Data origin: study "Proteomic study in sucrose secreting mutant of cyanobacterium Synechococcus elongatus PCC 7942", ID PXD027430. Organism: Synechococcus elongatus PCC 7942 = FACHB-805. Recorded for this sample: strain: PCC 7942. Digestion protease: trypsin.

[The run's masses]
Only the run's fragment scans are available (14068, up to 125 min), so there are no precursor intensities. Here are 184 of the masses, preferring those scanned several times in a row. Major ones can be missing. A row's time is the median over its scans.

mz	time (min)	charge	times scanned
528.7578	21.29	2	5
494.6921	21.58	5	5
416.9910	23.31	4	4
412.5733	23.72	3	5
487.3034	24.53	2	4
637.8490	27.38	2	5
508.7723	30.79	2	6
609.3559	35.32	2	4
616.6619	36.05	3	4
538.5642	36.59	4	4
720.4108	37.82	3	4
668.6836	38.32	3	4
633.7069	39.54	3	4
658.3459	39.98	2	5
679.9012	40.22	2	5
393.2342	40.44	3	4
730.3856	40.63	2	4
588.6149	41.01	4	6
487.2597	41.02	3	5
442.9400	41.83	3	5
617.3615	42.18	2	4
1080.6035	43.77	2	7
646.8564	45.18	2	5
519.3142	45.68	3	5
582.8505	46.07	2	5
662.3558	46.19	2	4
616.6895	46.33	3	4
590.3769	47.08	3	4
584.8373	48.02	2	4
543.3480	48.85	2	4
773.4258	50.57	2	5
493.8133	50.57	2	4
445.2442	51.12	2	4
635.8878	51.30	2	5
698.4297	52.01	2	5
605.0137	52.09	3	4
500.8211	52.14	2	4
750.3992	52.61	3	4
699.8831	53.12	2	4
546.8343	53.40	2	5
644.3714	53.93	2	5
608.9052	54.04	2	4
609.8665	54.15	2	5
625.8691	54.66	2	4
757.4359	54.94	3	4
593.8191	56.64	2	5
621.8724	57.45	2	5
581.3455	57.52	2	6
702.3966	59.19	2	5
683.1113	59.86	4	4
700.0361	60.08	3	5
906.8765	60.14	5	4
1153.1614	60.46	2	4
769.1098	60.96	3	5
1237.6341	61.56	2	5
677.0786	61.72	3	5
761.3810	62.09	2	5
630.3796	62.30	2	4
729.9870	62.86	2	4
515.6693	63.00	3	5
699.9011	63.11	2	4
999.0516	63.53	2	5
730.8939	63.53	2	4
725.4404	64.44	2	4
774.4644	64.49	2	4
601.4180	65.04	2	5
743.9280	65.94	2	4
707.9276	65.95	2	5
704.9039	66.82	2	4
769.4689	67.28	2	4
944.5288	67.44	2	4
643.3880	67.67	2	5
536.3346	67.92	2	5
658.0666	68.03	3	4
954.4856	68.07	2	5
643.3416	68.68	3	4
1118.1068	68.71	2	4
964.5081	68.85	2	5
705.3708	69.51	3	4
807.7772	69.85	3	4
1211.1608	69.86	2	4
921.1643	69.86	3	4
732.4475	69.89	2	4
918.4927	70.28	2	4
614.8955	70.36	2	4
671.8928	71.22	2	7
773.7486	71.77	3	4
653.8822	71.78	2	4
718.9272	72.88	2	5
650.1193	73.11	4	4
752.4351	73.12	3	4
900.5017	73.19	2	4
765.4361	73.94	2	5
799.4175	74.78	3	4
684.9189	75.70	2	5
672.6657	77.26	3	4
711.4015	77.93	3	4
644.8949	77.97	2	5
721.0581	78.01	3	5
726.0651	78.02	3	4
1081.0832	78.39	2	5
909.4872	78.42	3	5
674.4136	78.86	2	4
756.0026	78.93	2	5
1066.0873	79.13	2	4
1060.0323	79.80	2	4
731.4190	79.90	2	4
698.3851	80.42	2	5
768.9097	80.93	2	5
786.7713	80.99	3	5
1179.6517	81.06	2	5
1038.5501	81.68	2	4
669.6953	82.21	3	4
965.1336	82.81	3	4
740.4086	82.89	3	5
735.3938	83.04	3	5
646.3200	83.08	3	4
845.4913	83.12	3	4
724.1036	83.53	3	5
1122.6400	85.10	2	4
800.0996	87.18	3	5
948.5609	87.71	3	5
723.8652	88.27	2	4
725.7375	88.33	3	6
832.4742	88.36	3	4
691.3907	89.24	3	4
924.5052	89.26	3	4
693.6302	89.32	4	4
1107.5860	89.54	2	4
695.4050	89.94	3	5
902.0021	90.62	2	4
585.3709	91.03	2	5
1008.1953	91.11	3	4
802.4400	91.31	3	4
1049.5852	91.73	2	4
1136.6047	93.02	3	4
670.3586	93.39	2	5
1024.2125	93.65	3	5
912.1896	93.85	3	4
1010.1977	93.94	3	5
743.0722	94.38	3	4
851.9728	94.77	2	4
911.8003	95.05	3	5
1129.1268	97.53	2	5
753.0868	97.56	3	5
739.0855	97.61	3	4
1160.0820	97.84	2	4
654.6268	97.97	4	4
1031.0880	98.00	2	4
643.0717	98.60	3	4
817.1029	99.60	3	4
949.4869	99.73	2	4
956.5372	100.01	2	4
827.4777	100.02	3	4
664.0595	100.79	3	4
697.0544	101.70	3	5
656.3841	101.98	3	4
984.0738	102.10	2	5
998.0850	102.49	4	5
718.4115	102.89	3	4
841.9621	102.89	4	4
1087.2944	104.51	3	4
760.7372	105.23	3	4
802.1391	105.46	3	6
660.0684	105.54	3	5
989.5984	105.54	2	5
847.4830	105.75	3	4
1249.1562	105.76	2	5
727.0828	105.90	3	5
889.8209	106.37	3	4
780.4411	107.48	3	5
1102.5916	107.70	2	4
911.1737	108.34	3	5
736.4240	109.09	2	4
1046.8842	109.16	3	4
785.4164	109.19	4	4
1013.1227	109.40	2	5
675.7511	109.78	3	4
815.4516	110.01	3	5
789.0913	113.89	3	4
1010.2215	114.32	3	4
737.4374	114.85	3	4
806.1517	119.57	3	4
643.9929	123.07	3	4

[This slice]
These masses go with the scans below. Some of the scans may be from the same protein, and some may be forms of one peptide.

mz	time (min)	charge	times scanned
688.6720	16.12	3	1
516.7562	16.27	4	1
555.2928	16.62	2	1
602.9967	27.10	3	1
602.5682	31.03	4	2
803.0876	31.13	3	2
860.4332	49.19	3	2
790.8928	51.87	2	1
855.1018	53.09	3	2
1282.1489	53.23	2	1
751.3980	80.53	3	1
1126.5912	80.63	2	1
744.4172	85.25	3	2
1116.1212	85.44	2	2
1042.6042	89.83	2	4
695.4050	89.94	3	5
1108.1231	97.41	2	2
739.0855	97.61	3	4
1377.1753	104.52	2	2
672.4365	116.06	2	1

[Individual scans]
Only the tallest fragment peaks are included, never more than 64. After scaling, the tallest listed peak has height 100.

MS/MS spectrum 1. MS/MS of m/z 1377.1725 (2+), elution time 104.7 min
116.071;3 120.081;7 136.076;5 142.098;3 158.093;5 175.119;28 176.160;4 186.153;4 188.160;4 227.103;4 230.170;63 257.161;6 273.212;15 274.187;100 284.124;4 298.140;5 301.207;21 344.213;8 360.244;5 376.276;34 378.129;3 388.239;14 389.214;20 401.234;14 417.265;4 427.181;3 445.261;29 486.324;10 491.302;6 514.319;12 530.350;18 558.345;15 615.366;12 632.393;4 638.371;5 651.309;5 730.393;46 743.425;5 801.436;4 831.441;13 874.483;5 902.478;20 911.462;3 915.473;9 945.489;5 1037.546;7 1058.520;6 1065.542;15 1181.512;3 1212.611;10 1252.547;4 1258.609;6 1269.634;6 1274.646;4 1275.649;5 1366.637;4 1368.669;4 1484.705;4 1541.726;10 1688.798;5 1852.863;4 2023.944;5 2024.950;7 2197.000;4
ID: (+229.16)-ASGIGDTAYFGPEAEFFIFDDVR 99%
From: Glutamine synthetase (Synpcc7942_2156, Q31L83)
Interpreted peaks:
  120.081 imm F
  136.076 imm Y
  158.093 y1-NH3
  175.119 y1
  227.103 int PE
  230.170 tag ion
  257.161 y2-NH3
  273.212 a1
  274.187 y2
  284.124 int GPE
  298.140 int PEA
  301.207 b1
  360.244 a2
  378.129 int FDD
  388.239 b2
  389.214 y3
  417.265 a3
  427.181 int PEAE
  445.261 b3
  530.350 a4
  558.345 b4
  615.366 b5
  651.309 y5
  730.393 b6
  831.441 b7
  874.483 a8
  902.478 b8
  911.462 y7
  1037.546 a9
  1065.542 b9
  1212.611 b10
  1258.609 y10
  1269.634 b11
  1484.705 y12
  1541.726 y13
  1688.798 y14
  2023.944 y17
  2024.950 y17 13C

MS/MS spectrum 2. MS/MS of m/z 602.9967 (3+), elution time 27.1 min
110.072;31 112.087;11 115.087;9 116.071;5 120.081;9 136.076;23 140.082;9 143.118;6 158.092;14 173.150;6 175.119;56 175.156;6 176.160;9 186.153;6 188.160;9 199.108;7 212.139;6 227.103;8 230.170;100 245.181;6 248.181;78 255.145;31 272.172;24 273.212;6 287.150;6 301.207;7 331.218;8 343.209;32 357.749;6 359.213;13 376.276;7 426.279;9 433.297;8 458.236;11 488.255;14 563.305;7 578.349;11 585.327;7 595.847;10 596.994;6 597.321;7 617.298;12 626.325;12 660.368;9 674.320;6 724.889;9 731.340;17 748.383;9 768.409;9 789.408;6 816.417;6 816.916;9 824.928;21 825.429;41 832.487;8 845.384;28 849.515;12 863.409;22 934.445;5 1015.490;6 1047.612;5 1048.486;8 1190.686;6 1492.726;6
ID: (+229.16)-EEEGGNLGYK(+229.16)PR 99%
From: Glutamine synthetase (Synpcc7942_2156, Q31L83)
Interpreted peaks:
  112.087 imm R-NH3
  136.076 imm Y
  158.092 y1-NH3
  175.119 y1
  230.170 tag ion
  255.145 y2-NH3
  272.172 y2
  331.218 a1
  359.213 b1
  488.255 b2
  578.349 int GYK(+229.16)
  595.847 y9(2+)
  596.994 precursor-H2O(3+)
  597.321 precursor-NH3(3+)
  617.298 b3
  660.368 y10(2+)
  674.320 b4
  724.889 y11(2+)
  731.340 b5
  768.409 b10(2+)
  832.487 y5-NH3
  845.384 b6
  849.515 y5
  1015.490 b8
  1190.686 y9

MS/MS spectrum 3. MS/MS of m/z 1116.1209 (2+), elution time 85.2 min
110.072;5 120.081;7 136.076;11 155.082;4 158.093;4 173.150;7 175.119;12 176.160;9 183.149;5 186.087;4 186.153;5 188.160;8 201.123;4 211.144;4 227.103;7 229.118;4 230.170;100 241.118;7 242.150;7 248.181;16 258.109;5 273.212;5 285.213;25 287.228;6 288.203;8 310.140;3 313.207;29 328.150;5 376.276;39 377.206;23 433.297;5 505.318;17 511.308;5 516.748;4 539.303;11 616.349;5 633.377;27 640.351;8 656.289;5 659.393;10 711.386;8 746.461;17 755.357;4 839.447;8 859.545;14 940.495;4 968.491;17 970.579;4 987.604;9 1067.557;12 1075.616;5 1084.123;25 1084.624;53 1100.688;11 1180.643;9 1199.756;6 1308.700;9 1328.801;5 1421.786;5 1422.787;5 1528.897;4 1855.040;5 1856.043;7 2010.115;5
ID: (+229.16)-M(+15.99)PETAQEVLQLIQEK(+229.16) 99%
From: Glutamine synthetase (Synpcc7942_2156, Q31L83)
Interpreted peaks:
  230.170 tag ion
  310.140 int PET-H2O
  328.150 int PET
  376.276 y1
  377.206 b1
  505.318 y2
  539.303 b3-CH4SO
  616.349 y3-NH3
  633.377 y3
  640.351 b4-CH4SO
  656.289 int PETAQE
  711.386 b5-CH4SO
  746.461 y4
  839.447 b6-CH4SO
  859.545 y5
  968.491 b7-CH4SO
  970.579 y6-NH3
  987.604 y6
  1067.557 b8-CH4SO
  1084.123 precursor-CH4SO(2+)
  1084.624 precursor-CH4SO(2+) 13C
  1100.688 y7
  1180.643 b9-CH4SO
  1199.756 y8
  1308.700 b10-CH4SO
  1328.801 y9
  1421.786 b11-CH4SO
  1422.787 b11-CH4SO 13C
  1855.040 y14
  1856.043 y14 13C

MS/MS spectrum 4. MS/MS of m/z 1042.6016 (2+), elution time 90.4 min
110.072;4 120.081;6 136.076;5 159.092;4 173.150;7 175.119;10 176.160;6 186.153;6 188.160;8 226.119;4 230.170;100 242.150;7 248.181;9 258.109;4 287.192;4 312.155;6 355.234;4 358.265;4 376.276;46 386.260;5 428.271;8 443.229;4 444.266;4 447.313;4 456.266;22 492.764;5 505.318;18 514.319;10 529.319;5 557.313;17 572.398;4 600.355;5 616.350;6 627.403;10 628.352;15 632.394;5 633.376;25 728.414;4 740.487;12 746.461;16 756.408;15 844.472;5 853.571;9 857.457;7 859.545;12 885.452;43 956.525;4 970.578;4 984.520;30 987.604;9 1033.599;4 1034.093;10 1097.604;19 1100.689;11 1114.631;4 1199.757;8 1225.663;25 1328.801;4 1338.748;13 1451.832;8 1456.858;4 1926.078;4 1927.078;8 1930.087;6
Against scan 3, the neutral mass is about 147.04 Da lighter. The peaks in common include scan 3's y2, y3, y4, y5, y6, y7, y8 and y9.
ID: (+229.16)-PETAQEVLQLIQEK(+229.16) 99%
From: Glutamine synthetase (Synpcc7942_2156, Q31L83)
Interpreted peaks:
  230.170 tag ion
  242.150 int LQ
  258.109 int QE
  355.234 int LQL
  358.265 y1-H2O
  376.276 y1
  428.271 a2
  456.266 b2
  505.318 y2
  529.319 a3
  557.313 b3
  600.355 a4
  616.350 y3-NH3
  628.352 b4
  633.376 y3
  728.414 a5
  746.461 y4
  756.408 b5
  857.457 a6
  859.545 y5
  885.452 b6
  956.525 a7
  970.578 y6-NH3
  984.520 b7
  987.604 y6
  1033.599 precursor-H2O(2+)
  1034.093 precursor-NH3(2+)
  1097.604 b8
  1100.689 y7
  1199.757 y8
  1225.663 b9
  1328.801 y9
  1338.748 b10
  1451.832 b11
  1456.858 y10

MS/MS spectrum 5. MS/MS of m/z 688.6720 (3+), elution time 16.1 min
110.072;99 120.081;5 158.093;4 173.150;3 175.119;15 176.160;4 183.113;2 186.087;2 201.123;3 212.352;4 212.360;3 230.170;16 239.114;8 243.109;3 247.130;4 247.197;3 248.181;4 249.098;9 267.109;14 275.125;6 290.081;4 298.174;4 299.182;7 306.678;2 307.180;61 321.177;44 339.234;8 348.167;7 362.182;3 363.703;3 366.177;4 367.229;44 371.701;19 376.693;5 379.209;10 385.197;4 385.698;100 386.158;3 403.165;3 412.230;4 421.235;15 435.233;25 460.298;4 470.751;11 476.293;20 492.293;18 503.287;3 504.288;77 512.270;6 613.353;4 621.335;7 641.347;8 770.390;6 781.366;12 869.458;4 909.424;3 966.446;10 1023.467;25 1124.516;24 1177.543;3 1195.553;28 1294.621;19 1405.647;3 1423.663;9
ID: (+229.16)-HHHEVATGGQC(+57.02)ELGFR 99%
From: Glutamine synthetase (Synpcc7942_2156, Q31L83)
Interpreted peaks:
  110.072 imm H
  120.081 imm F
  158.093 y1-NH3
  175.119 y1
  186.087 int GQ
  230.170 tag ion
  239.114 int HE-CO
  243.109 int GGQ
  247.130 int HH-CO
  249.098 int HE-H2O
  267.109 int HE
  275.125 int HH
  290.081 int C(+57.02)E
  321.177 b3(2+)
  339.234 a1
  348.167 int HEV-H2O
  362.182 y3-NH3
  366.177 int HEV
  367.229 b1
  376.693 b4-H2O(2+)
  379.209 y3
  385.698 b4(2+)
  403.165 int C(+57.02)EL
  435.233 b5(2+)
  470.751 b6(2+)
  476.293 a2
  492.293 y4
  504.288 b2
  512.270 b7-H2O(2+)
  613.353 a3
  621.335 y5
  641.347 b3
  770.390 b4
  781.366 y6
  869.458 b5
  909.424 y7
  966.446 y8
  1023.467 y9
  1124.516 y10
  1177.543 y11-H2O
  1195.553 y11
  1294.621 y12
  1405.647 y13-H2O
  1423.663 y13

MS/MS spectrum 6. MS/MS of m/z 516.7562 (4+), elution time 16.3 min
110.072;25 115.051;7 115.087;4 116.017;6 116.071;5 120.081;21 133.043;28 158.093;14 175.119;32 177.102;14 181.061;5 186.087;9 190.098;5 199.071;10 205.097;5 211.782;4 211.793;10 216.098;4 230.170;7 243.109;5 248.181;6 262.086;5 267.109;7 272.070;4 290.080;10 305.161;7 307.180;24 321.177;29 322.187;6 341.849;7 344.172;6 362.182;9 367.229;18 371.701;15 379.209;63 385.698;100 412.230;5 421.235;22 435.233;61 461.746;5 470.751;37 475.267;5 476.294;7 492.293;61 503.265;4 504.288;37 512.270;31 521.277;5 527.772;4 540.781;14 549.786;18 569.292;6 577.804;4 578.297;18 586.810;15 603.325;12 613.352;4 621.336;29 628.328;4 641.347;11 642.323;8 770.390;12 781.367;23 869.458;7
The same neutral mass as scan 5, at another charge and at about the same time. Shared peaks include that scan's b5, b5(2+), b6(2+), y1, y3, y4, y5 and y6.
ID: (+229.16)-HHHEVATGGQC(+57.02)ELGFR 99%
From: Glutamine synthetase (Synpcc7942_2156, Q31L83)
Interpreted peaks:
  110.072 imm H
  115.051 int GG
  120.081 imm F
  133.043 imm C(cam)
  158.093 y1-NH3
  175.119 y1
  177.102 int GF-CO
  186.087 int GQ
  205.097 int GF
  216.098 int TGG
  230.170 tag ion
  243.109 int GGQ
  262.086 int C(+57.02)E-CO
  267.109 int HE
  272.070 int C(+57.02)E-H2O
  290.080 int C(+57.02)E
  305.161 y2-NH3
  321.177 b3(2+)
  322.187 y2
  362.182 y3-NH3
  367.229 b1
  379.209 y3
  385.698 b4(2+)
  435.233 b5(2+)
  461.746 b6-H2O(2+)
  470.751 b6(2+)
  475.267 y4-NH3
  476.294 a2
  492.293 y4
  504.288 b2
  512.270 b7-H2O(2+)
  521.277 b7(2+)
  540.781 b8-H2O(2+)
  549.786 b8(2+)
  569.292 b9-H2O(2+)
  578.297 b9(2+)
  603.325 y5-H2O
  613.352 a3
  621.336 y5
  641.347 b3
  642.323 b10(2+)
  770.390 b4
  781.367 y6
  869.458 b5

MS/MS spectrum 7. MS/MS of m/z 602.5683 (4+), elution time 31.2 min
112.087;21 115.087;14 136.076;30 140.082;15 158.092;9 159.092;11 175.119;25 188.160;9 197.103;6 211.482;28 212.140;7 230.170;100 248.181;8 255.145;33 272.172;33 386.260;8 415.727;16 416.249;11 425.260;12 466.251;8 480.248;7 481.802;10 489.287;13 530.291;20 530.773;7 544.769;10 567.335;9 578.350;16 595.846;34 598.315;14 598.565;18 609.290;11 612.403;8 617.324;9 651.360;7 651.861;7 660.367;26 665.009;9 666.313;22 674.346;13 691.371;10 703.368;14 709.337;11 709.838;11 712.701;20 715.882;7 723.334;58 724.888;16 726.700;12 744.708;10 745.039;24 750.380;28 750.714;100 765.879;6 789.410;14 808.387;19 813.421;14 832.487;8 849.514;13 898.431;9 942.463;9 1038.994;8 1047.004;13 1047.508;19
Compared with scan 2, this peptide measures about 600.28 Da heavier. Shared peaks include scan 2's y1, y2, y5, y9(2+), y10(2+) and y11(2+).
ID: (+229.16)-WNSGREEEGGNLGYK(+229.16)PR 99%
From: Glutamine synthetase (Synpcc7942_2156, Q31L83)
Interpreted peaks:
  112.087 imm R-NH3
  136.076 imm Y
  158.092 y1-NH3
  159.092 imm W
  175.119 y1
  230.170 tag ion
  255.145 y2-NH3
  272.172 y2
  415.727 b5(2+)
  416.249 b1
  425.260 y5(2+)
  480.248 b6(2+)
  481.802 y6(2+)
  530.291 b2
  544.769 b7(2+)
  567.335 y8(2+)
  578.350 int GYK(+229.16)
  595.846 y9(2+)
  598.315 precursor-NH3(4+)
  598.565 precursor-NH3(4+) 13C
  609.290 b8(2+)
  612.403 y3-NH3
  617.324 b3
  651.360 y10-H2O(2+)
  651.861 y10-H2O(2+) 13C
  660.367 y10(2+)
  666.313 b10(2+)
  674.346 b4
  712.701 b15(3+)
  715.882 y11-H2O(2+)
  723.334 b11(2+)
  724.888 y11(2+)
  789.410 y12(2+)
  808.387 b13(2+)
  813.421 b5-NH3
  832.487 y5-NH3
  849.514 y5
  942.463 b6-NH3

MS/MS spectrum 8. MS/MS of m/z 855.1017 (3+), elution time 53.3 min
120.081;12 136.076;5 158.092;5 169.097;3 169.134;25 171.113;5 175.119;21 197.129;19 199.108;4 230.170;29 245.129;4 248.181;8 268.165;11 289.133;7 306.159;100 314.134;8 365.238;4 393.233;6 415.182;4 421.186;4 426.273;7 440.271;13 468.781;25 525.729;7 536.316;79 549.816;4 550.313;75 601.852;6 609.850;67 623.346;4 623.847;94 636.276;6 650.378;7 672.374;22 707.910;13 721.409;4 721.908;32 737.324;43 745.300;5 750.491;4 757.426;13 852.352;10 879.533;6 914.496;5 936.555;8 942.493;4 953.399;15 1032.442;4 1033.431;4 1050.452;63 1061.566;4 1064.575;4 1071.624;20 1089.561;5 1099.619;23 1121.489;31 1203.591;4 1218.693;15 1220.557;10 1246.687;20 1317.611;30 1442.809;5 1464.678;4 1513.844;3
ID: (+229.16)-YK(+229.16)EGYFPVAPTDTSQDMR 99%
From: Glutamine synthetase (Synpcc7942_2156, Q31L83)
Interpreted peaks:
  120.081 imm F
  136.076 imm Y
  158.092 y1-NH3
  169.097 int AP
  169.134 int PV-CO
  171.113 int VA
  175.119 y1
  197.129 int PV
  199.108 int PT
  230.170 tag ion
  245.129 int FP
  268.165 int PVA
  289.133 y2-NH3
  306.159 y2
  314.134 int PTD
  365.238 a1
  393.233 b1
  415.182 int PTDT
  421.186 y3
  440.271 b3(2+)
  468.781 b4(2+)
  525.729 y9(2+)
  550.313 b5(2+)
  623.847 b6(2+)
  636.276 y5
  672.374 b7(2+)
  721.908 b8(2+)
  737.324 y6
  750.491 b2
  757.426 b9(2+)
  852.352 y7
  879.533 b3
  936.555 b4
  953.399 y8
  1032.442 y9-H2O
  1033.431 y9-NH3
  1050.452 y9
  1071.624 a5
  1099.619 b5
  1121.489 y10
  1218.693 a6
  1220.557 y11
  1246.687 b6
  1317.611 y12
  1442.809 b8
  1464.678 y13
  1513.844 b9

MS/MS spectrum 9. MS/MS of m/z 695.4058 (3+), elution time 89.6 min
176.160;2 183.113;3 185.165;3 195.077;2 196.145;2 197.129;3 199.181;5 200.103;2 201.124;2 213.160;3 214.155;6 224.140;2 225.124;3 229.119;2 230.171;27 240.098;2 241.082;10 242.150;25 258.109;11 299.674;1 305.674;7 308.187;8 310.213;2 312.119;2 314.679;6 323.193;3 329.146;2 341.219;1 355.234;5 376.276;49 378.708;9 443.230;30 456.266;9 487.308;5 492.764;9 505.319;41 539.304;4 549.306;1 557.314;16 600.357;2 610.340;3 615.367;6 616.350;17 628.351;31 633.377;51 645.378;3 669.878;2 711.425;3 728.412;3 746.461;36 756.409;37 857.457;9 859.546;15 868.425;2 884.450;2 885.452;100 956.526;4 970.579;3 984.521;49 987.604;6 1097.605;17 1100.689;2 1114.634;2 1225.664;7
The same neutral mass as scan 4, in a different charge state. Recurring here: scan 4's b9, y1, y2, y3, y4, y5, y6 and y7.
ID: (+229.16)-PETAQEVLQLIQEK(+229.16) 99%
From: Glutamine synthetase (Synpcc7942_2156, Q31L83)
Interpreted peaks:
  185.165 int VL-CO
  200.103 int AQ
  201.124 int EV-CO
  213.160 int VL
  214.155 int LQ-CO
  229.119 int EV
  230.171 tag ion
  240.098 int QE-H2O
  242.150 int LQ
  258.109 int QE
  308.187 y3-H2O(2+)
  329.146 int AQE
  341.219 int VLQ
  355.234 int LQL
  376.276 y1
  456.266 b2
  487.308 y2-H2O
  505.319 y2
  539.304 b3-H2O
  557.314 b3
  600.357 a4
  610.340 b4-H2O
  615.367 y3-H2O
  616.350 y3-NH3
  628.351 b4
  633.377 y3
  728.412 a5
  746.461 y4
  756.409 b5
  857.457 a6
  859.546 y5
  868.425 b6-NH3
  885.452 b6
  956.526 a7
  970.579 y6-NH3
  984.521 b7
  987.604 y6
  1097.605 b8
  1100.689 y7
  1225.664 b9

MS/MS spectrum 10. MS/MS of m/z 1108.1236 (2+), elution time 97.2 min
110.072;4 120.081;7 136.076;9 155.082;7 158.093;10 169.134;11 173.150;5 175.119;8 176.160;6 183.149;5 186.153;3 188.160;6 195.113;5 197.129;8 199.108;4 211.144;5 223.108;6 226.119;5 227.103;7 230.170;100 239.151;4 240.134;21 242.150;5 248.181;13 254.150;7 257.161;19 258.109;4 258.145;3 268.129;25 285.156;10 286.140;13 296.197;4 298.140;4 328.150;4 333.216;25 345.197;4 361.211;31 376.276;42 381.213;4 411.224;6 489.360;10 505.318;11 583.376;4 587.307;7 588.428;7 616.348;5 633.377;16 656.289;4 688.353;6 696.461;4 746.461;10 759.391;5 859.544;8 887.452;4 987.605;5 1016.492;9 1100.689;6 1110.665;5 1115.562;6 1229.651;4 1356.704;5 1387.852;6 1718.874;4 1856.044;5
Compared with scan 3, the neutral mass is about 15.99 Da lighter. Shared peaks include scan 3's y1, y2, y3, y4, y5, y6 and y7. Shifted by that mass: scan 3's b1 to 361.211.
ID: (+229.16)-MPETAQEVLQLIQEK(+229.16) 99%
From: Glutamine synthetase (Synpcc7942_2156, Q31L83)
Interpreted peaks:
  230.170 tag ion
  328.150 int PET
  333.216 a1
  361.211 b1
  376.276 y1
  505.318 y2
  587.307 b3
  616.348 y3-NH3
  633.377 y3
  656.289 int PETAQE
  688.353 b4
  746.461 y4
  759.391 b5
  859.544 y5
  887.452 b6
  987.605 y6
  1016.492 b7
  1100.689 y7
  1115.562 b8
  1356.704 b10

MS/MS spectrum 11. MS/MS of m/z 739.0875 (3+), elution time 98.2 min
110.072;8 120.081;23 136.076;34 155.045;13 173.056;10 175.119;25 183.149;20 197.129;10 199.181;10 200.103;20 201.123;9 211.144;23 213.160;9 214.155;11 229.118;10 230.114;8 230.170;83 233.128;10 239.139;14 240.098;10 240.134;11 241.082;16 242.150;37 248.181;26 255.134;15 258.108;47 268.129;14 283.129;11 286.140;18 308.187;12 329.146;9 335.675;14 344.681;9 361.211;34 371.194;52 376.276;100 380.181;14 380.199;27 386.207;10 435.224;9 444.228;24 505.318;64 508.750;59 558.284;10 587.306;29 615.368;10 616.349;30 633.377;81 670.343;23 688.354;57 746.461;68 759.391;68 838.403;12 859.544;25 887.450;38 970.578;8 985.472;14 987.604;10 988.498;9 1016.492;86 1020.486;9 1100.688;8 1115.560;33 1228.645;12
Same neutral mass as scan 10, at another charge. Shared peaks include scan 10's b8, y1, y2, y3, y4, y5, y6 and y7.
ID: (+229.16)-MPETAQEVLQLIQEK(+229.16) 99%
From: Glutamine synthetase (Synpcc7942_2156, Q31L83)
Interpreted peaks:
  200.103 int AQ
  201.123 int EV-CO
  213.160 int VL
  214.155 int LQ-CO
  229.118 int EV
  230.114 int QE-CO
  230.170 tag ion
  240.098 int QE-H2O
  242.150 int LQ
  258.108 int QE
  308.187 y3-H2O(2+)
  329.146 int AQE
  361.211 b1
  371.194 int IQE
  376.276 y1
  505.318 y2
  587.306 b3
  615.368 y3-H2O
  616.349 y3-NH3
  633.377 y3
  670.343 b4-H2O
  688.354 b4
  746.461 y4
  759.391 b5
  859.544 y5
  887.450 b6
  970.578 y6-NH3
  987.604 y6
  988.498 a7
  1016.492 b7
  1100.688 y7
  1115.560 b8
  1228.645 b9

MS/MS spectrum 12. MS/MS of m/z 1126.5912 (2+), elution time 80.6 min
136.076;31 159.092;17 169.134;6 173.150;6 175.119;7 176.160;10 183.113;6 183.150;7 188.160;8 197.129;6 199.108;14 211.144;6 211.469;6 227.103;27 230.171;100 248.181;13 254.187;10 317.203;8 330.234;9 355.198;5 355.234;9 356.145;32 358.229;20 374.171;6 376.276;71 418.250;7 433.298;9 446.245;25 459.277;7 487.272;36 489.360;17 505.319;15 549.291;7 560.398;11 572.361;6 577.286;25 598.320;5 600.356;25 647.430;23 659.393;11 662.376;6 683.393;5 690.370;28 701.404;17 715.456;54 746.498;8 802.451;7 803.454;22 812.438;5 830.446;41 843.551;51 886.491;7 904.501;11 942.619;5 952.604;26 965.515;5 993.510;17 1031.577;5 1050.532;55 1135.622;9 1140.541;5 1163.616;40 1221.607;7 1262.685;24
ID: (+229.16)-SEMLLTMADC(+57.02)GVPIEK(+229.16) 99%
From: Glutamine synthetase (Synpcc7942_2156, Q31L83)
Interpreted peaks:
  230.171 tag ion
  317.203 b1
  376.276 y1
  418.250 a2
  446.245 b2
  505.319 y2
  549.291 a3
  577.286 b3
  662.376 a4
  690.370 b4
  715.456 y4
  803.454 b5
  886.491 b6-H2O
  904.501 b6
  1031.577 y7
  1221.607 b9

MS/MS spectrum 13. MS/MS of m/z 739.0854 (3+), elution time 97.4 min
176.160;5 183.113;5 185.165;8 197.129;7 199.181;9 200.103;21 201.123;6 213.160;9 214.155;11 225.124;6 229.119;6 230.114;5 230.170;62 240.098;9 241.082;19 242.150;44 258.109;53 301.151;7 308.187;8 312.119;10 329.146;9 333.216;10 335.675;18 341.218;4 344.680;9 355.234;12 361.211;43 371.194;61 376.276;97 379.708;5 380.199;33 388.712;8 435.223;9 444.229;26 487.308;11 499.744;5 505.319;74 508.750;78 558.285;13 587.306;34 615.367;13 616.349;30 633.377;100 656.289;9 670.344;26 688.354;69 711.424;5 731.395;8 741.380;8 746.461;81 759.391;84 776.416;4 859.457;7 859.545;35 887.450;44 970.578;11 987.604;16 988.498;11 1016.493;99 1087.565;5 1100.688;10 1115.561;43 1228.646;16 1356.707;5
The same neutral mass as scan 10, at another charge and at about the same time. Shared peaks include that scan's b10, y1, y2, y3, y4, y5, y6 and y7.
ID: (+229.16)-MPETAQEVLQLIQEK(+229.16) 99%
From: Glutamine synthetase (Synpcc7942_2156, Q31L83)
Interpreted peaks:
  185.165 int VL-CO
  200.103 int AQ
  201.123 int EV-CO
  213.160 int VL
  214.155 int LQ-CO
  229.119 int EV
  230.114 int QE-CO
  230.170 tag ion
  240.098 int QE-H2O
  242.150 int LQ
  258.109 int QE
  301.151 int TAQ
  308.187 y3-H2O(2+)
  329.146 int AQE
  333.216 a1
  341.218 int VLQ
  355.234 int LQL
  361.211 b1
  371.194 int IQE
  376.276 y1
  487.308 y2-H2O
  505.319 y2
  587.306 b3
  615.367 y3-H2O
  616.349 y3-NH3
  633.377 y3
  656.289 int PETAQE
  670.344 b4-H2O
  688.354 b4
  731.395 a5
  741.380 b5-H2O
  746.461 y4
  759.391 b5
  859.457 a6
  859.545 y5
  887.450 b6
  970.578 y6-NH3
  987.604 y6
  988.498 a7
  1016.493 b7
  1087.565 a8
  1100.688 y7
  1115.561 b8
  1228.646 b9
  1356.707 b10

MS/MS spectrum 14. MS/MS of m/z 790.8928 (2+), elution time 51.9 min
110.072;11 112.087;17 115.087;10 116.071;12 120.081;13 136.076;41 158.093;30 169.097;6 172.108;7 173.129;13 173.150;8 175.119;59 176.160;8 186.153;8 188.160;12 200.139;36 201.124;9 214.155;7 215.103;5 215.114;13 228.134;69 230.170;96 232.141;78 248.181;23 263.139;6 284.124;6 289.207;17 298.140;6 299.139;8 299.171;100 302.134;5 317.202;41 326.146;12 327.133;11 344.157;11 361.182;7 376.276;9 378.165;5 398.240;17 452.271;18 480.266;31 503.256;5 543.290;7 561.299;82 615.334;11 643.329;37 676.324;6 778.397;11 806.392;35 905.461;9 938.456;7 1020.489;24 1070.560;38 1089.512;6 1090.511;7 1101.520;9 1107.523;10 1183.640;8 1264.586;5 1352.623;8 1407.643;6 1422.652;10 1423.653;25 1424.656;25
ID: (+229.16)-SYYYVDSIEGR 99%
From: Glutamine synthetase (Synpcc7942_2156, Q31L83)
Interpreted peaks:
  112.087 imm R-NH3
  136.076 imm Y
  158.093 y1-NH3
  173.129 int SI-CO
  175.119 y1
  201.124 int SI
  215.103 int VD
  215.114 y2-NH3
  230.170 tag ion
  232.141 y2
  263.139 int YV
  284.124 int VDS-H2O
  289.207 a1
  299.139 int YY-CO
  302.134 int VDS
  317.202 b1
  327.133 int YY
  344.157 y3-NH3
  361.182 y3
  378.165 int YVD
  452.271 a2
  480.266 b2
  543.290 y5-H2O
  561.299 y5
  615.334 a3
  643.329 b3
  676.324 y6
  778.397 a4
  806.392 b4
  905.461 b5
  938.456 y8
  1020.489 b6
  1089.512 b7-H2O
  1090.511 b7-H2O 13C
  1101.520 y9
  1107.523 b7
  1264.586 y10

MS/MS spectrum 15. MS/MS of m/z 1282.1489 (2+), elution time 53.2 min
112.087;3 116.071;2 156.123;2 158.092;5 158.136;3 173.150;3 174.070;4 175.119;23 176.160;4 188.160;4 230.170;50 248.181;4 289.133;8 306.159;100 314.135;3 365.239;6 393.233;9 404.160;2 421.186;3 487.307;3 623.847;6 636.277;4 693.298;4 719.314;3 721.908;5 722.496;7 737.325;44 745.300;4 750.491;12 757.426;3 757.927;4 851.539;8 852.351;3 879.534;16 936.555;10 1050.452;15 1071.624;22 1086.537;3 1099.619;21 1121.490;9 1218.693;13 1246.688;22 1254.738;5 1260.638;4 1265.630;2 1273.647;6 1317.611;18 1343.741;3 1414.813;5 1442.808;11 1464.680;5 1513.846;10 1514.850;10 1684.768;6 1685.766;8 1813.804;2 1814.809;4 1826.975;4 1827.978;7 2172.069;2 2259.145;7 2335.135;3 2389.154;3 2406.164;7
The same neutral mass as scan 8, in a different charge state and at about the same time. The peaks in common include scan 8's y3, y5, y6, y7, y9, y10, y12 and y13.
ID: (+229.16)-YK(+229.16)EGYFPVAPTDTSQDMR 99%
From: Glutamine synthetase (Synpcc7942_2156, Q31L83)
Interpreted peaks:
  112.087 imm R-NH3
  158.092 y1-NH3
  175.119 y1
  230.170 tag ion
  289.133 y2-NH3
  306.159 y2
  314.135 int PTD
  365.239 a1
  393.233 b1
  404.160 y3-NH3
  421.186 y3
  487.307 int K(+229.16)E
  636.277 y5
  719.314 y6-H2O
  722.496 a2
  737.325 y6
  750.491 b2
  757.426 b9(2+)
  757.927 b9(2+) 13C
  851.539 a3
  852.351 y7
  879.534 b3
  936.555 b4
  1050.452 y9
  1071.624 a5
  1099.619 b5
  1121.490 y10
  1218.693 a6
  1246.688 b6
  1273.647 precursor-NH3(2+)
  1317.611 y12
  1343.741 b7
  1414.813 a8
  1442.808 b8
  1464.680 y13
  1513.846 b9
  1514.850 b9 13C
  1684.768 y15
  1685.766 y15 13C
  1813.804 y16
  1814.809 y16 13C
  1826.975 b12
  1827.978 b12 13C

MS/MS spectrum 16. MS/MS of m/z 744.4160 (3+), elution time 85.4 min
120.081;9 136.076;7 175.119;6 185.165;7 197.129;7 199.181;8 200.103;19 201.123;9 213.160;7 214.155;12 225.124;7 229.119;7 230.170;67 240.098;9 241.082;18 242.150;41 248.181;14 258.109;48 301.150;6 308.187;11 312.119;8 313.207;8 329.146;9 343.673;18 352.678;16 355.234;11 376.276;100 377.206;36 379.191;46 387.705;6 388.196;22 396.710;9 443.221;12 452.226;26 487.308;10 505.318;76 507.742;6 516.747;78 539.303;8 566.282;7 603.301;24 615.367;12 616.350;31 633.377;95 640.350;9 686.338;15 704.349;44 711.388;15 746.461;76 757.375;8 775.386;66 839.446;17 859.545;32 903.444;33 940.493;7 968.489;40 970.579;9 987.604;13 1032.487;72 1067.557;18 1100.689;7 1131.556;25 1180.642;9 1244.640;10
The same neutral mass as scan 3, at another charge and at about the same time. Shared peaks include that scan's b1, y1, y2, y3, y4, y5, y6 and y7.
ID: (+229.16)-M(+15.99)PETAQEVLQLIQEK(+229.16) 99%
From: Glutamine synthetase (Synpcc7942_2156, Q31L83)
Interpreted peaks:
  185.165 int VL-CO
  200.103 int AQ
  201.123 int EV-CO
  213.160 int VL
  214.155 int LQ-CO
  229.119 int EV
  230.170 tag ion
  240.098 int QE-H2O
  242.150 int LQ
  258.109 int QE
  301.150 int TAQ
  308.187 y3-H2O(2+)
  329.146 int AQE
  355.234 int LQL
  376.276 y1
  377.206 b1
  487.308 y2-H2O
  505.318 y2
  539.303 b3-CH4SO
  603.301 b3
  615.367 y3-H2O
  616.350 y3-NH3
  633.377 y3
  640.350 b4-CH4SO
  686.338 b4-H2O
  704.349 b4
  711.388 b5-CH4SO
  746.461 y4
  757.375 b5-H2O
  775.386 b5
  839.446 b6-CH4SO
  859.545 y5
  903.444 b6
  968.489 b7-CH4SO
  970.579 y6-NH3
  987.604 y6
  1032.487 b7
  1067.557 b8-CH4SO
  1100.689 y7
  1131.556 b8
  1180.642 b9-CH4SO
  1244.640 b9

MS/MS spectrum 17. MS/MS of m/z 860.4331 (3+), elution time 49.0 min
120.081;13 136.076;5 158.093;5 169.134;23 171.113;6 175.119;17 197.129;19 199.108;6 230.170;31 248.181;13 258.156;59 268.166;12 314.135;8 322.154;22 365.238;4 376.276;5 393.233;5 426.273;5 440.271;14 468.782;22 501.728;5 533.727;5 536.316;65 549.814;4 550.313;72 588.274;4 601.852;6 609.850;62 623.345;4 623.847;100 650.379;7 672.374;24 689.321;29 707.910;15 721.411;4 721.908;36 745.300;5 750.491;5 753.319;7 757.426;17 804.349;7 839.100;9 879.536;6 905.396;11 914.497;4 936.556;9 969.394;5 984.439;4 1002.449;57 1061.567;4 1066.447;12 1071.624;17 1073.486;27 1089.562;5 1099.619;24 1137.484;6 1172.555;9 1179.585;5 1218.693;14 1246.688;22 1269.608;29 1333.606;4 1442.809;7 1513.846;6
Against scan 8, the neutral mass is about 15.99 Da heavier. Shared peaks include that scan's b6, b6(2+), b7(2+), b8, b8(2+), b9, b9(2+) and y1. Shifted by that mass, divided by the ion's charge: that scan's y2 to 322.154, y6 to 753.319, y8 to 969.394, y9 to 1066.447, y9(2+) to 533.727.
ID: (+229.16)-YK(+229.16)EGYFPVAPTDTSQDM(+15.99)R 99%
From: Glutamine synthetase (Synpcc7942_2156, Q31L83)
Interpreted peaks:
  120.081 imm F
  136.076 imm Y
  158.093 y1-NH3
  169.134 int PV-CO
  171.113 int VA
  175.119 y1
  197.129 int PV
  199.108 int PT
  230.170 tag ion
  258.156 y2-CH4SO
  268.166 int PVA
  314.135 int PTD
  322.154 y2
  365.238 a1
  393.233 b1
  440.271 b3(2+)
  468.782 b4(2+)
  501.728 y9-CH4SO(2+)
  533.727 y9(2+)
  550.313 b5(2+)
  588.274 y5-CH4SO
  623.847 b6(2+)
  672.374 b7(2+)
  689.321 y6-CH4SO
  721.908 b8(2+)
  750.491 b2
  753.319 y6
  757.426 b9(2+)
  804.349 y7-CH4SO
  839.100 precursor-CH4SO(3+)
  879.536 b3
  905.396 y8-CH4SO
  936.556 b4
  969.394 y8
  1002.449 y9-CH4SO
  1066.447 y9
  1071.624 a5
  1073.486 y10-CH4SO
  1099.619 b5
  1137.484 y10
  1172.555 y11-CH4SO
  1218.693 a6
  1246.688 b6
  1269.608 y12-CH4SO
  1333.606 y12
  1442.809 b8
  1513.846 b9

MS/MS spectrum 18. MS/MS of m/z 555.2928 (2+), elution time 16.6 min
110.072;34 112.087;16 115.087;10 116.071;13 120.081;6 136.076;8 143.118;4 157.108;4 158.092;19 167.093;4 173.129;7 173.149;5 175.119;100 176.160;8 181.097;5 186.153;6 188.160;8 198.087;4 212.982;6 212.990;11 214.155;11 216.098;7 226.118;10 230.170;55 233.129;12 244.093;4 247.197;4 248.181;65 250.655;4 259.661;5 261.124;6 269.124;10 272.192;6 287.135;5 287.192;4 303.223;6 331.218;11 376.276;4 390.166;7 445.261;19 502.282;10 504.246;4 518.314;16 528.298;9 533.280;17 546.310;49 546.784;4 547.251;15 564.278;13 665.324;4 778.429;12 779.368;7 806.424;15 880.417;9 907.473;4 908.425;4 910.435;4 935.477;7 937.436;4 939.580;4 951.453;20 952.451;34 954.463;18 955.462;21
ID: (+229.16)-TNTPYER 95%
From: Glutamine synthetase (Synpcc7942_2156, Q31L83)
Interpreted peaks:
  112.087 imm R-NH3
  136.076 imm Y
  157.108 y1-H2O
  158.092 y1-NH3
  175.119 y1
  230.170 tag ion
  287.135 y2-NH3
  303.223 a1
  331.218 b1
  390.166 int PYE
  445.261 b2
  518.314 a3
  528.298 b3-H2O
  546.310 b3
  546.784 precursor-NH3(2+)
  547.251 y4-NH3
  564.278 y4
  665.324 y5
  778.429 a5
  779.368 y6
  806.424 b5

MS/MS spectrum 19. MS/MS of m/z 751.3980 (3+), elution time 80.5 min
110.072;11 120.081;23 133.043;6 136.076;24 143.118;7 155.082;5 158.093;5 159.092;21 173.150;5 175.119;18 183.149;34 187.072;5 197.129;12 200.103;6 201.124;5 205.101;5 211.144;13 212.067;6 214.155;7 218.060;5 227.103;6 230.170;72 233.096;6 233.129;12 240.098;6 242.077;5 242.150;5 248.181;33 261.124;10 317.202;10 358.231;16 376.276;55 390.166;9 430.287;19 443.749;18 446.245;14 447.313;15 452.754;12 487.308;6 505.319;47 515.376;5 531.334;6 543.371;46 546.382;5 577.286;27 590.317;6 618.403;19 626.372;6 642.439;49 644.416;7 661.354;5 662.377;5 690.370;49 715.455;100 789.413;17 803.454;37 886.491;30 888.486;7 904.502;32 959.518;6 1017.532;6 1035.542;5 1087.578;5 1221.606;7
The same neutral mass as scan 12, at another charge and at about the same time. Recurring here: that scan's b3, b4, b5, b6, b9, y1, y2 and y4.
ID: (+229.16)-SEMLLTMADC(+57.02)GVPIEK(+229.16) 99%
From: Glutamine synthetase (Synpcc7942_2156, Q31L83)
Interpreted peaks:
  133.043 imm C(cam)
  183.149 int PI-CO
  187.072 int AD
  197.129 int VP
  205.101 int TM-CO
  211.144 int PI
  218.060 int C(+57.02)G
  230.170 tag ion
  233.096 int TM
  317.202 b1
  358.231 y4(2+)
  376.276 y1
  446.245 b2
  487.308 y2-H2O
  505.319 y2
  577.286 b3
  618.403 y3
  662.377 a4
  690.370 b4
  715.455 y4
  803.454 b5
  886.491 b6-H2O
  904.502 b6
  1017.532 b7-H2O
  1035.542 b7
  1221.606 b9

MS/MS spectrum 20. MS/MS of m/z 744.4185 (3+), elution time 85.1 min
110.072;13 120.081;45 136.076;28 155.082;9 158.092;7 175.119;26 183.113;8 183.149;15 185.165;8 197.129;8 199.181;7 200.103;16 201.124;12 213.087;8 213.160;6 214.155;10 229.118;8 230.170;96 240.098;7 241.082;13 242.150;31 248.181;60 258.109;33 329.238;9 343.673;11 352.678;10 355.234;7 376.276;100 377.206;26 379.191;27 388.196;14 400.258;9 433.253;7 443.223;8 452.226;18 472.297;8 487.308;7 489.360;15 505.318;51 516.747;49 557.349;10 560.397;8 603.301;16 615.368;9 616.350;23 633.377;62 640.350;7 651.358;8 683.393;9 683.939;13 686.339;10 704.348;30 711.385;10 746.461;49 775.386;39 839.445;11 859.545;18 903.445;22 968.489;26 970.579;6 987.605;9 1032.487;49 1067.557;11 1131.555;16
The same neutral mass as scan 3, in a different charge state and at about the same time. Recurring here: that scan's b1, y1, y2, y3, y4, y5 and y6.
ID: (+229.16)-M(+15.99)PETAQEVLQLIQEK(+229.16) 99%
From: Glutamine synthetase (Synpcc7942_2156, Q31L83)
Interpreted peaks:
  185.165 int VL-CO
  200.103 int AQ
  201.124 int EV-CO
  213.160 int VL
  214.155 int LQ-CO
  229.118 int EV
  230.170 tag ion
  240.098 int QE-H2O
  242.150 int LQ
  258.109 int QE
  355.234 int LQL
  376.276 y1
  377.206 b1
  487.308 y2-H2O
  505.318 y2
  603.301 b3
  615.368 y3-H2O
  616.350 y3-NH3
  633.377 y3
  640.350 b4-CH4SO
  686.339 b4-H2O
  704.348 b4
  711.385 b5-CH4SO
  746.461 y4
  775.386 b5
  839.445 b6-CH4SO
  859.545 y5
  903.445 b6
  968.489 b7-CH4SO
  970.579 y6-NH3
  987.605 y6
  1032.487 b7
  1067.557 b8-CH4SO
  1131.555 b8

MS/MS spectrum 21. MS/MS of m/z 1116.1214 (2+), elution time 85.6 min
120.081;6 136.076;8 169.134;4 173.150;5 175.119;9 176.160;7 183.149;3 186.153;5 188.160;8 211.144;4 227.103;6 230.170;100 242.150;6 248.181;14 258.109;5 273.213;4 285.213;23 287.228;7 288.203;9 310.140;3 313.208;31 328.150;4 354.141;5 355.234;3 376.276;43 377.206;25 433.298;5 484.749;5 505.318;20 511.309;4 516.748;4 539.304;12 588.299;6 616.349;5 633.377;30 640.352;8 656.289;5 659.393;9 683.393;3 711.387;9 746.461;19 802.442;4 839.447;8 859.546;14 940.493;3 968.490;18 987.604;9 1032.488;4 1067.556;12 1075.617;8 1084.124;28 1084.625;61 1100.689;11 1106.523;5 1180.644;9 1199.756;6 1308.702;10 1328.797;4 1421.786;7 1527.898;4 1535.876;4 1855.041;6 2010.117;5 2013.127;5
The same precursor as scan 3 and at about the same time. Recurring here: scan 3's y3, y4, y5, y6, y7, y8, y9 and y14.
ID: (+229.16)-M(+15.99)PETAQEVLQLIQEK(+229.16) 99%
From: Glutamine synthetase (Synpcc7942_2156, Q31L83)
Interpreted peaks:
  230.170 tag ion
  310.140 int PET-H2O
  328.150 int PET
  355.234 int LQL
  376.276 y1
  377.206 b1
  505.318 y2
  539.304 b3-CH4SO
  616.349 y3-NH3
  633.377 y3
  640.352 b4-CH4SO
  656.289 int PETAQE
  711.387 b5-CH4SO
  746.461 y4
  839.447 b6-CH4SO
  859.546 y5
  968.490 b7-CH4SO
  987.604 y6
  1032.488 b7
  1067.556 b8-CH4SO
  1084.124 precursor-CH4SO(2+)
  1084.625 precursor-CH4SO(2+) 13C
  1100.689 y7
  1180.644 b9-CH4SO
  1199.756 y8
  1308.702 b10-CH4SO
  1328.797 y9
  1421.786 b11-CH4SO
  1527.898 y11
  1855.041 y14

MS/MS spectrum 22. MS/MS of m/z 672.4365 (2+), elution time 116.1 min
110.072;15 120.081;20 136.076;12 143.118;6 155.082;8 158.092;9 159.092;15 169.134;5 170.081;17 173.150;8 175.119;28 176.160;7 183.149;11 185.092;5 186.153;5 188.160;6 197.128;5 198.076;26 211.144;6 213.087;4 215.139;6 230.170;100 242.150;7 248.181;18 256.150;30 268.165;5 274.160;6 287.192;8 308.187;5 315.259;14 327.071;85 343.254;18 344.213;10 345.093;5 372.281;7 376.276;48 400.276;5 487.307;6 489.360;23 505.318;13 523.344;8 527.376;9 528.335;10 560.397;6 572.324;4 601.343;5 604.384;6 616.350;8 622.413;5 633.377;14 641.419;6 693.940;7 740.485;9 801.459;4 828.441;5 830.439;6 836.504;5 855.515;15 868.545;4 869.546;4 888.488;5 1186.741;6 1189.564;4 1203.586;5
ID: (+229.16)-GIQLVDLK(+229.16) 99%
From: Glutamine synthetase (Synpcc7942_2156, Q31L83)
Interpreted peaks:
  230.170 tag ion
  287.192 b1
  372.281 a2
  376.276 y1
  400.276 b2
  489.360 y2
  528.335 b3
  604.384 y3
  641.419 b4
  740.485 b5
  855.515 b6

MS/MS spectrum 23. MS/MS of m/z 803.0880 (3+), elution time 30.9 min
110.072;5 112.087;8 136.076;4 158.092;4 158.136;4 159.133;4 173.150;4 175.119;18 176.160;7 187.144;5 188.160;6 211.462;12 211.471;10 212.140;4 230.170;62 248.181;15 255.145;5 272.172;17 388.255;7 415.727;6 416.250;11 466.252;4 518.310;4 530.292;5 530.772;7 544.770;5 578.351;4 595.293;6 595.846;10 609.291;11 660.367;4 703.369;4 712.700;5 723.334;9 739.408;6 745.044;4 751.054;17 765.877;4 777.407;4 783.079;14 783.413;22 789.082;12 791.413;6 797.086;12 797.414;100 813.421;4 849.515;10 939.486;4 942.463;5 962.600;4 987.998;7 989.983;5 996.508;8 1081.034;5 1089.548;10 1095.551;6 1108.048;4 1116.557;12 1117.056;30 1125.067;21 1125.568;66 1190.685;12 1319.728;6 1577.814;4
Same neutral mass as scan 7, in a different charge state and at about the same time. Shared peaks include scan 7's b7(2+), b8(2+), b11(2+), y1, y2, y5, y9(2+) and y10(2+).
ID: (+229.16)-WNSGREEEGGNLGYK(+229.16)PR 99%
From: Glutamine synthetase (Synpcc7942_2156, Q31L83)
Interpreted peaks:
  112.087 imm R-NH3
  136.076 imm Y
  158.092 y1-NH3
  175.119 y1
  230.170 tag ion
  255.145 y2-NH3
  272.172 y2
  388.255 a1
  415.727 b5(2+)
  416.250 b1
  530.292 b2
  544.770 b7(2+)
  578.351 int GYK(+229.16)
  595.846 y9(2+)
  609.291 b8(2+)
  660.367 y10(2+)
  723.334 b11(2+)
  797.086 precursor-H2O(3+)
  797.414 precursor-NH3(3+)
  813.421 b5-NH3
  849.515 y5
  939.486 y15(2+)
  942.463 b6-NH3
  962.600 y6
  987.998 y16-NH3(2+)
  996.508 y16(2+)
  1190.685 y9
  1319.728 y10
  1577.814 y12

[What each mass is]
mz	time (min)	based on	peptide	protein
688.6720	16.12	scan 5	(+229.16)-HHHEVATGGQC(+57.02)ELGFR	Glutamine synthetase (Q31L83)
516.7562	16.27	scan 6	(+229.16)-HHHEVATGGQC(+57.02)ELGFR	Glutamine synthetase (Q31L83)
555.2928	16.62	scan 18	(+229.16)-TNTPYER	Glutamine synthetase (Q31L83)
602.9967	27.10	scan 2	(+229.16)-EEEGGNLGYK(+229.16)PR	Glutamine synthetase (Q31L83)
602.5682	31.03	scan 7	(+229.16)-WNSGREEEGGNLGYK(+229.16)PR	Glutamine synthetase (Q31L83)
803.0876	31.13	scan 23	(+229.16)-WNSGREEEGGNLGYK(+229.16)PR	Glutamine synthetase (Q31L83)
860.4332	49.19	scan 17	(+229.16)-YK(+229.16)EGYFPVAPTDTSQDM(+15.99)R	Glutamine synthetase (Q31L83)
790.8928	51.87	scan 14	(+229.16)-SYYYVDSIEGR	Glutamine synthetase (Q31L83)
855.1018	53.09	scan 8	(+229.16)-YK(+229.16)EGYFPVAPTDTSQDMR	Glutamine synthetase (Q31L83)
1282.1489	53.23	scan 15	(+229.16)-YK(+229.16)EGYFPVAPTDTSQDMR	Glutamine synthetase (Q31L83)
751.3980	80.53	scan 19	(+229.16)-SEMLLTMADC(+57.02)GVPIEK(+229.16)	Glutamine synthetase (Q31L83)
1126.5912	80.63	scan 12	(+229.16)-SEMLLTMADC(+57.02)GVPIEK(+229.16)	Glutamine synthetase (Q31L83)
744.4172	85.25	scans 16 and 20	(+229.16)-M(+15.99)PETAQEVLQLIQEK(+229.16)	Glutamine synthetase (Q31L83)
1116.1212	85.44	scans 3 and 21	(+229.16)-M(+15.99)PETAQEVLQLIQEK(+229.16)	Glutamine synthetase (Q31L83)
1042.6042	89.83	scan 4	(+229.16)-PETAQEVLQLIQEK(+229.16)	Glutamine synthetase (Q31L83)
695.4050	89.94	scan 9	(+229.16)-PETAQEVLQLIQEK(+229.16)	Glutamine synthetase (Q31L83)
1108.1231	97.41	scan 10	(+229.16)-MPETAQEVLQLIQEK(+229.16)	Glutamine synthetase (Q31L83)
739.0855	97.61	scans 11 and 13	(+229.16)-MPETAQEVLQLIQEK(+229.16)	Glutamine synthetase (Q31L83)
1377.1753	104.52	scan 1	(+229.16)-ASGIGDTAYFGPEAEFFIFDDVR	Glutamine synthetase (Q31L83)
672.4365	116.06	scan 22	(+229.16)-GIQLVDLK(+229.16)	Glutamine synthetase (Q31L83)

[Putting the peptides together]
- Scans 1, 2, 3, 4, 5, 6, 7, 8, 9, 10, 11, 12, 13, 14, 15, 16, 17, 18, 19, 20, 21, 22 and 23: 11 peptides of Glutamine synthetase (Synpcc7942_2156, Q31L83). These scans cover residues 1-23, 99-105, 120-142 and 150-227 of its 473 residues.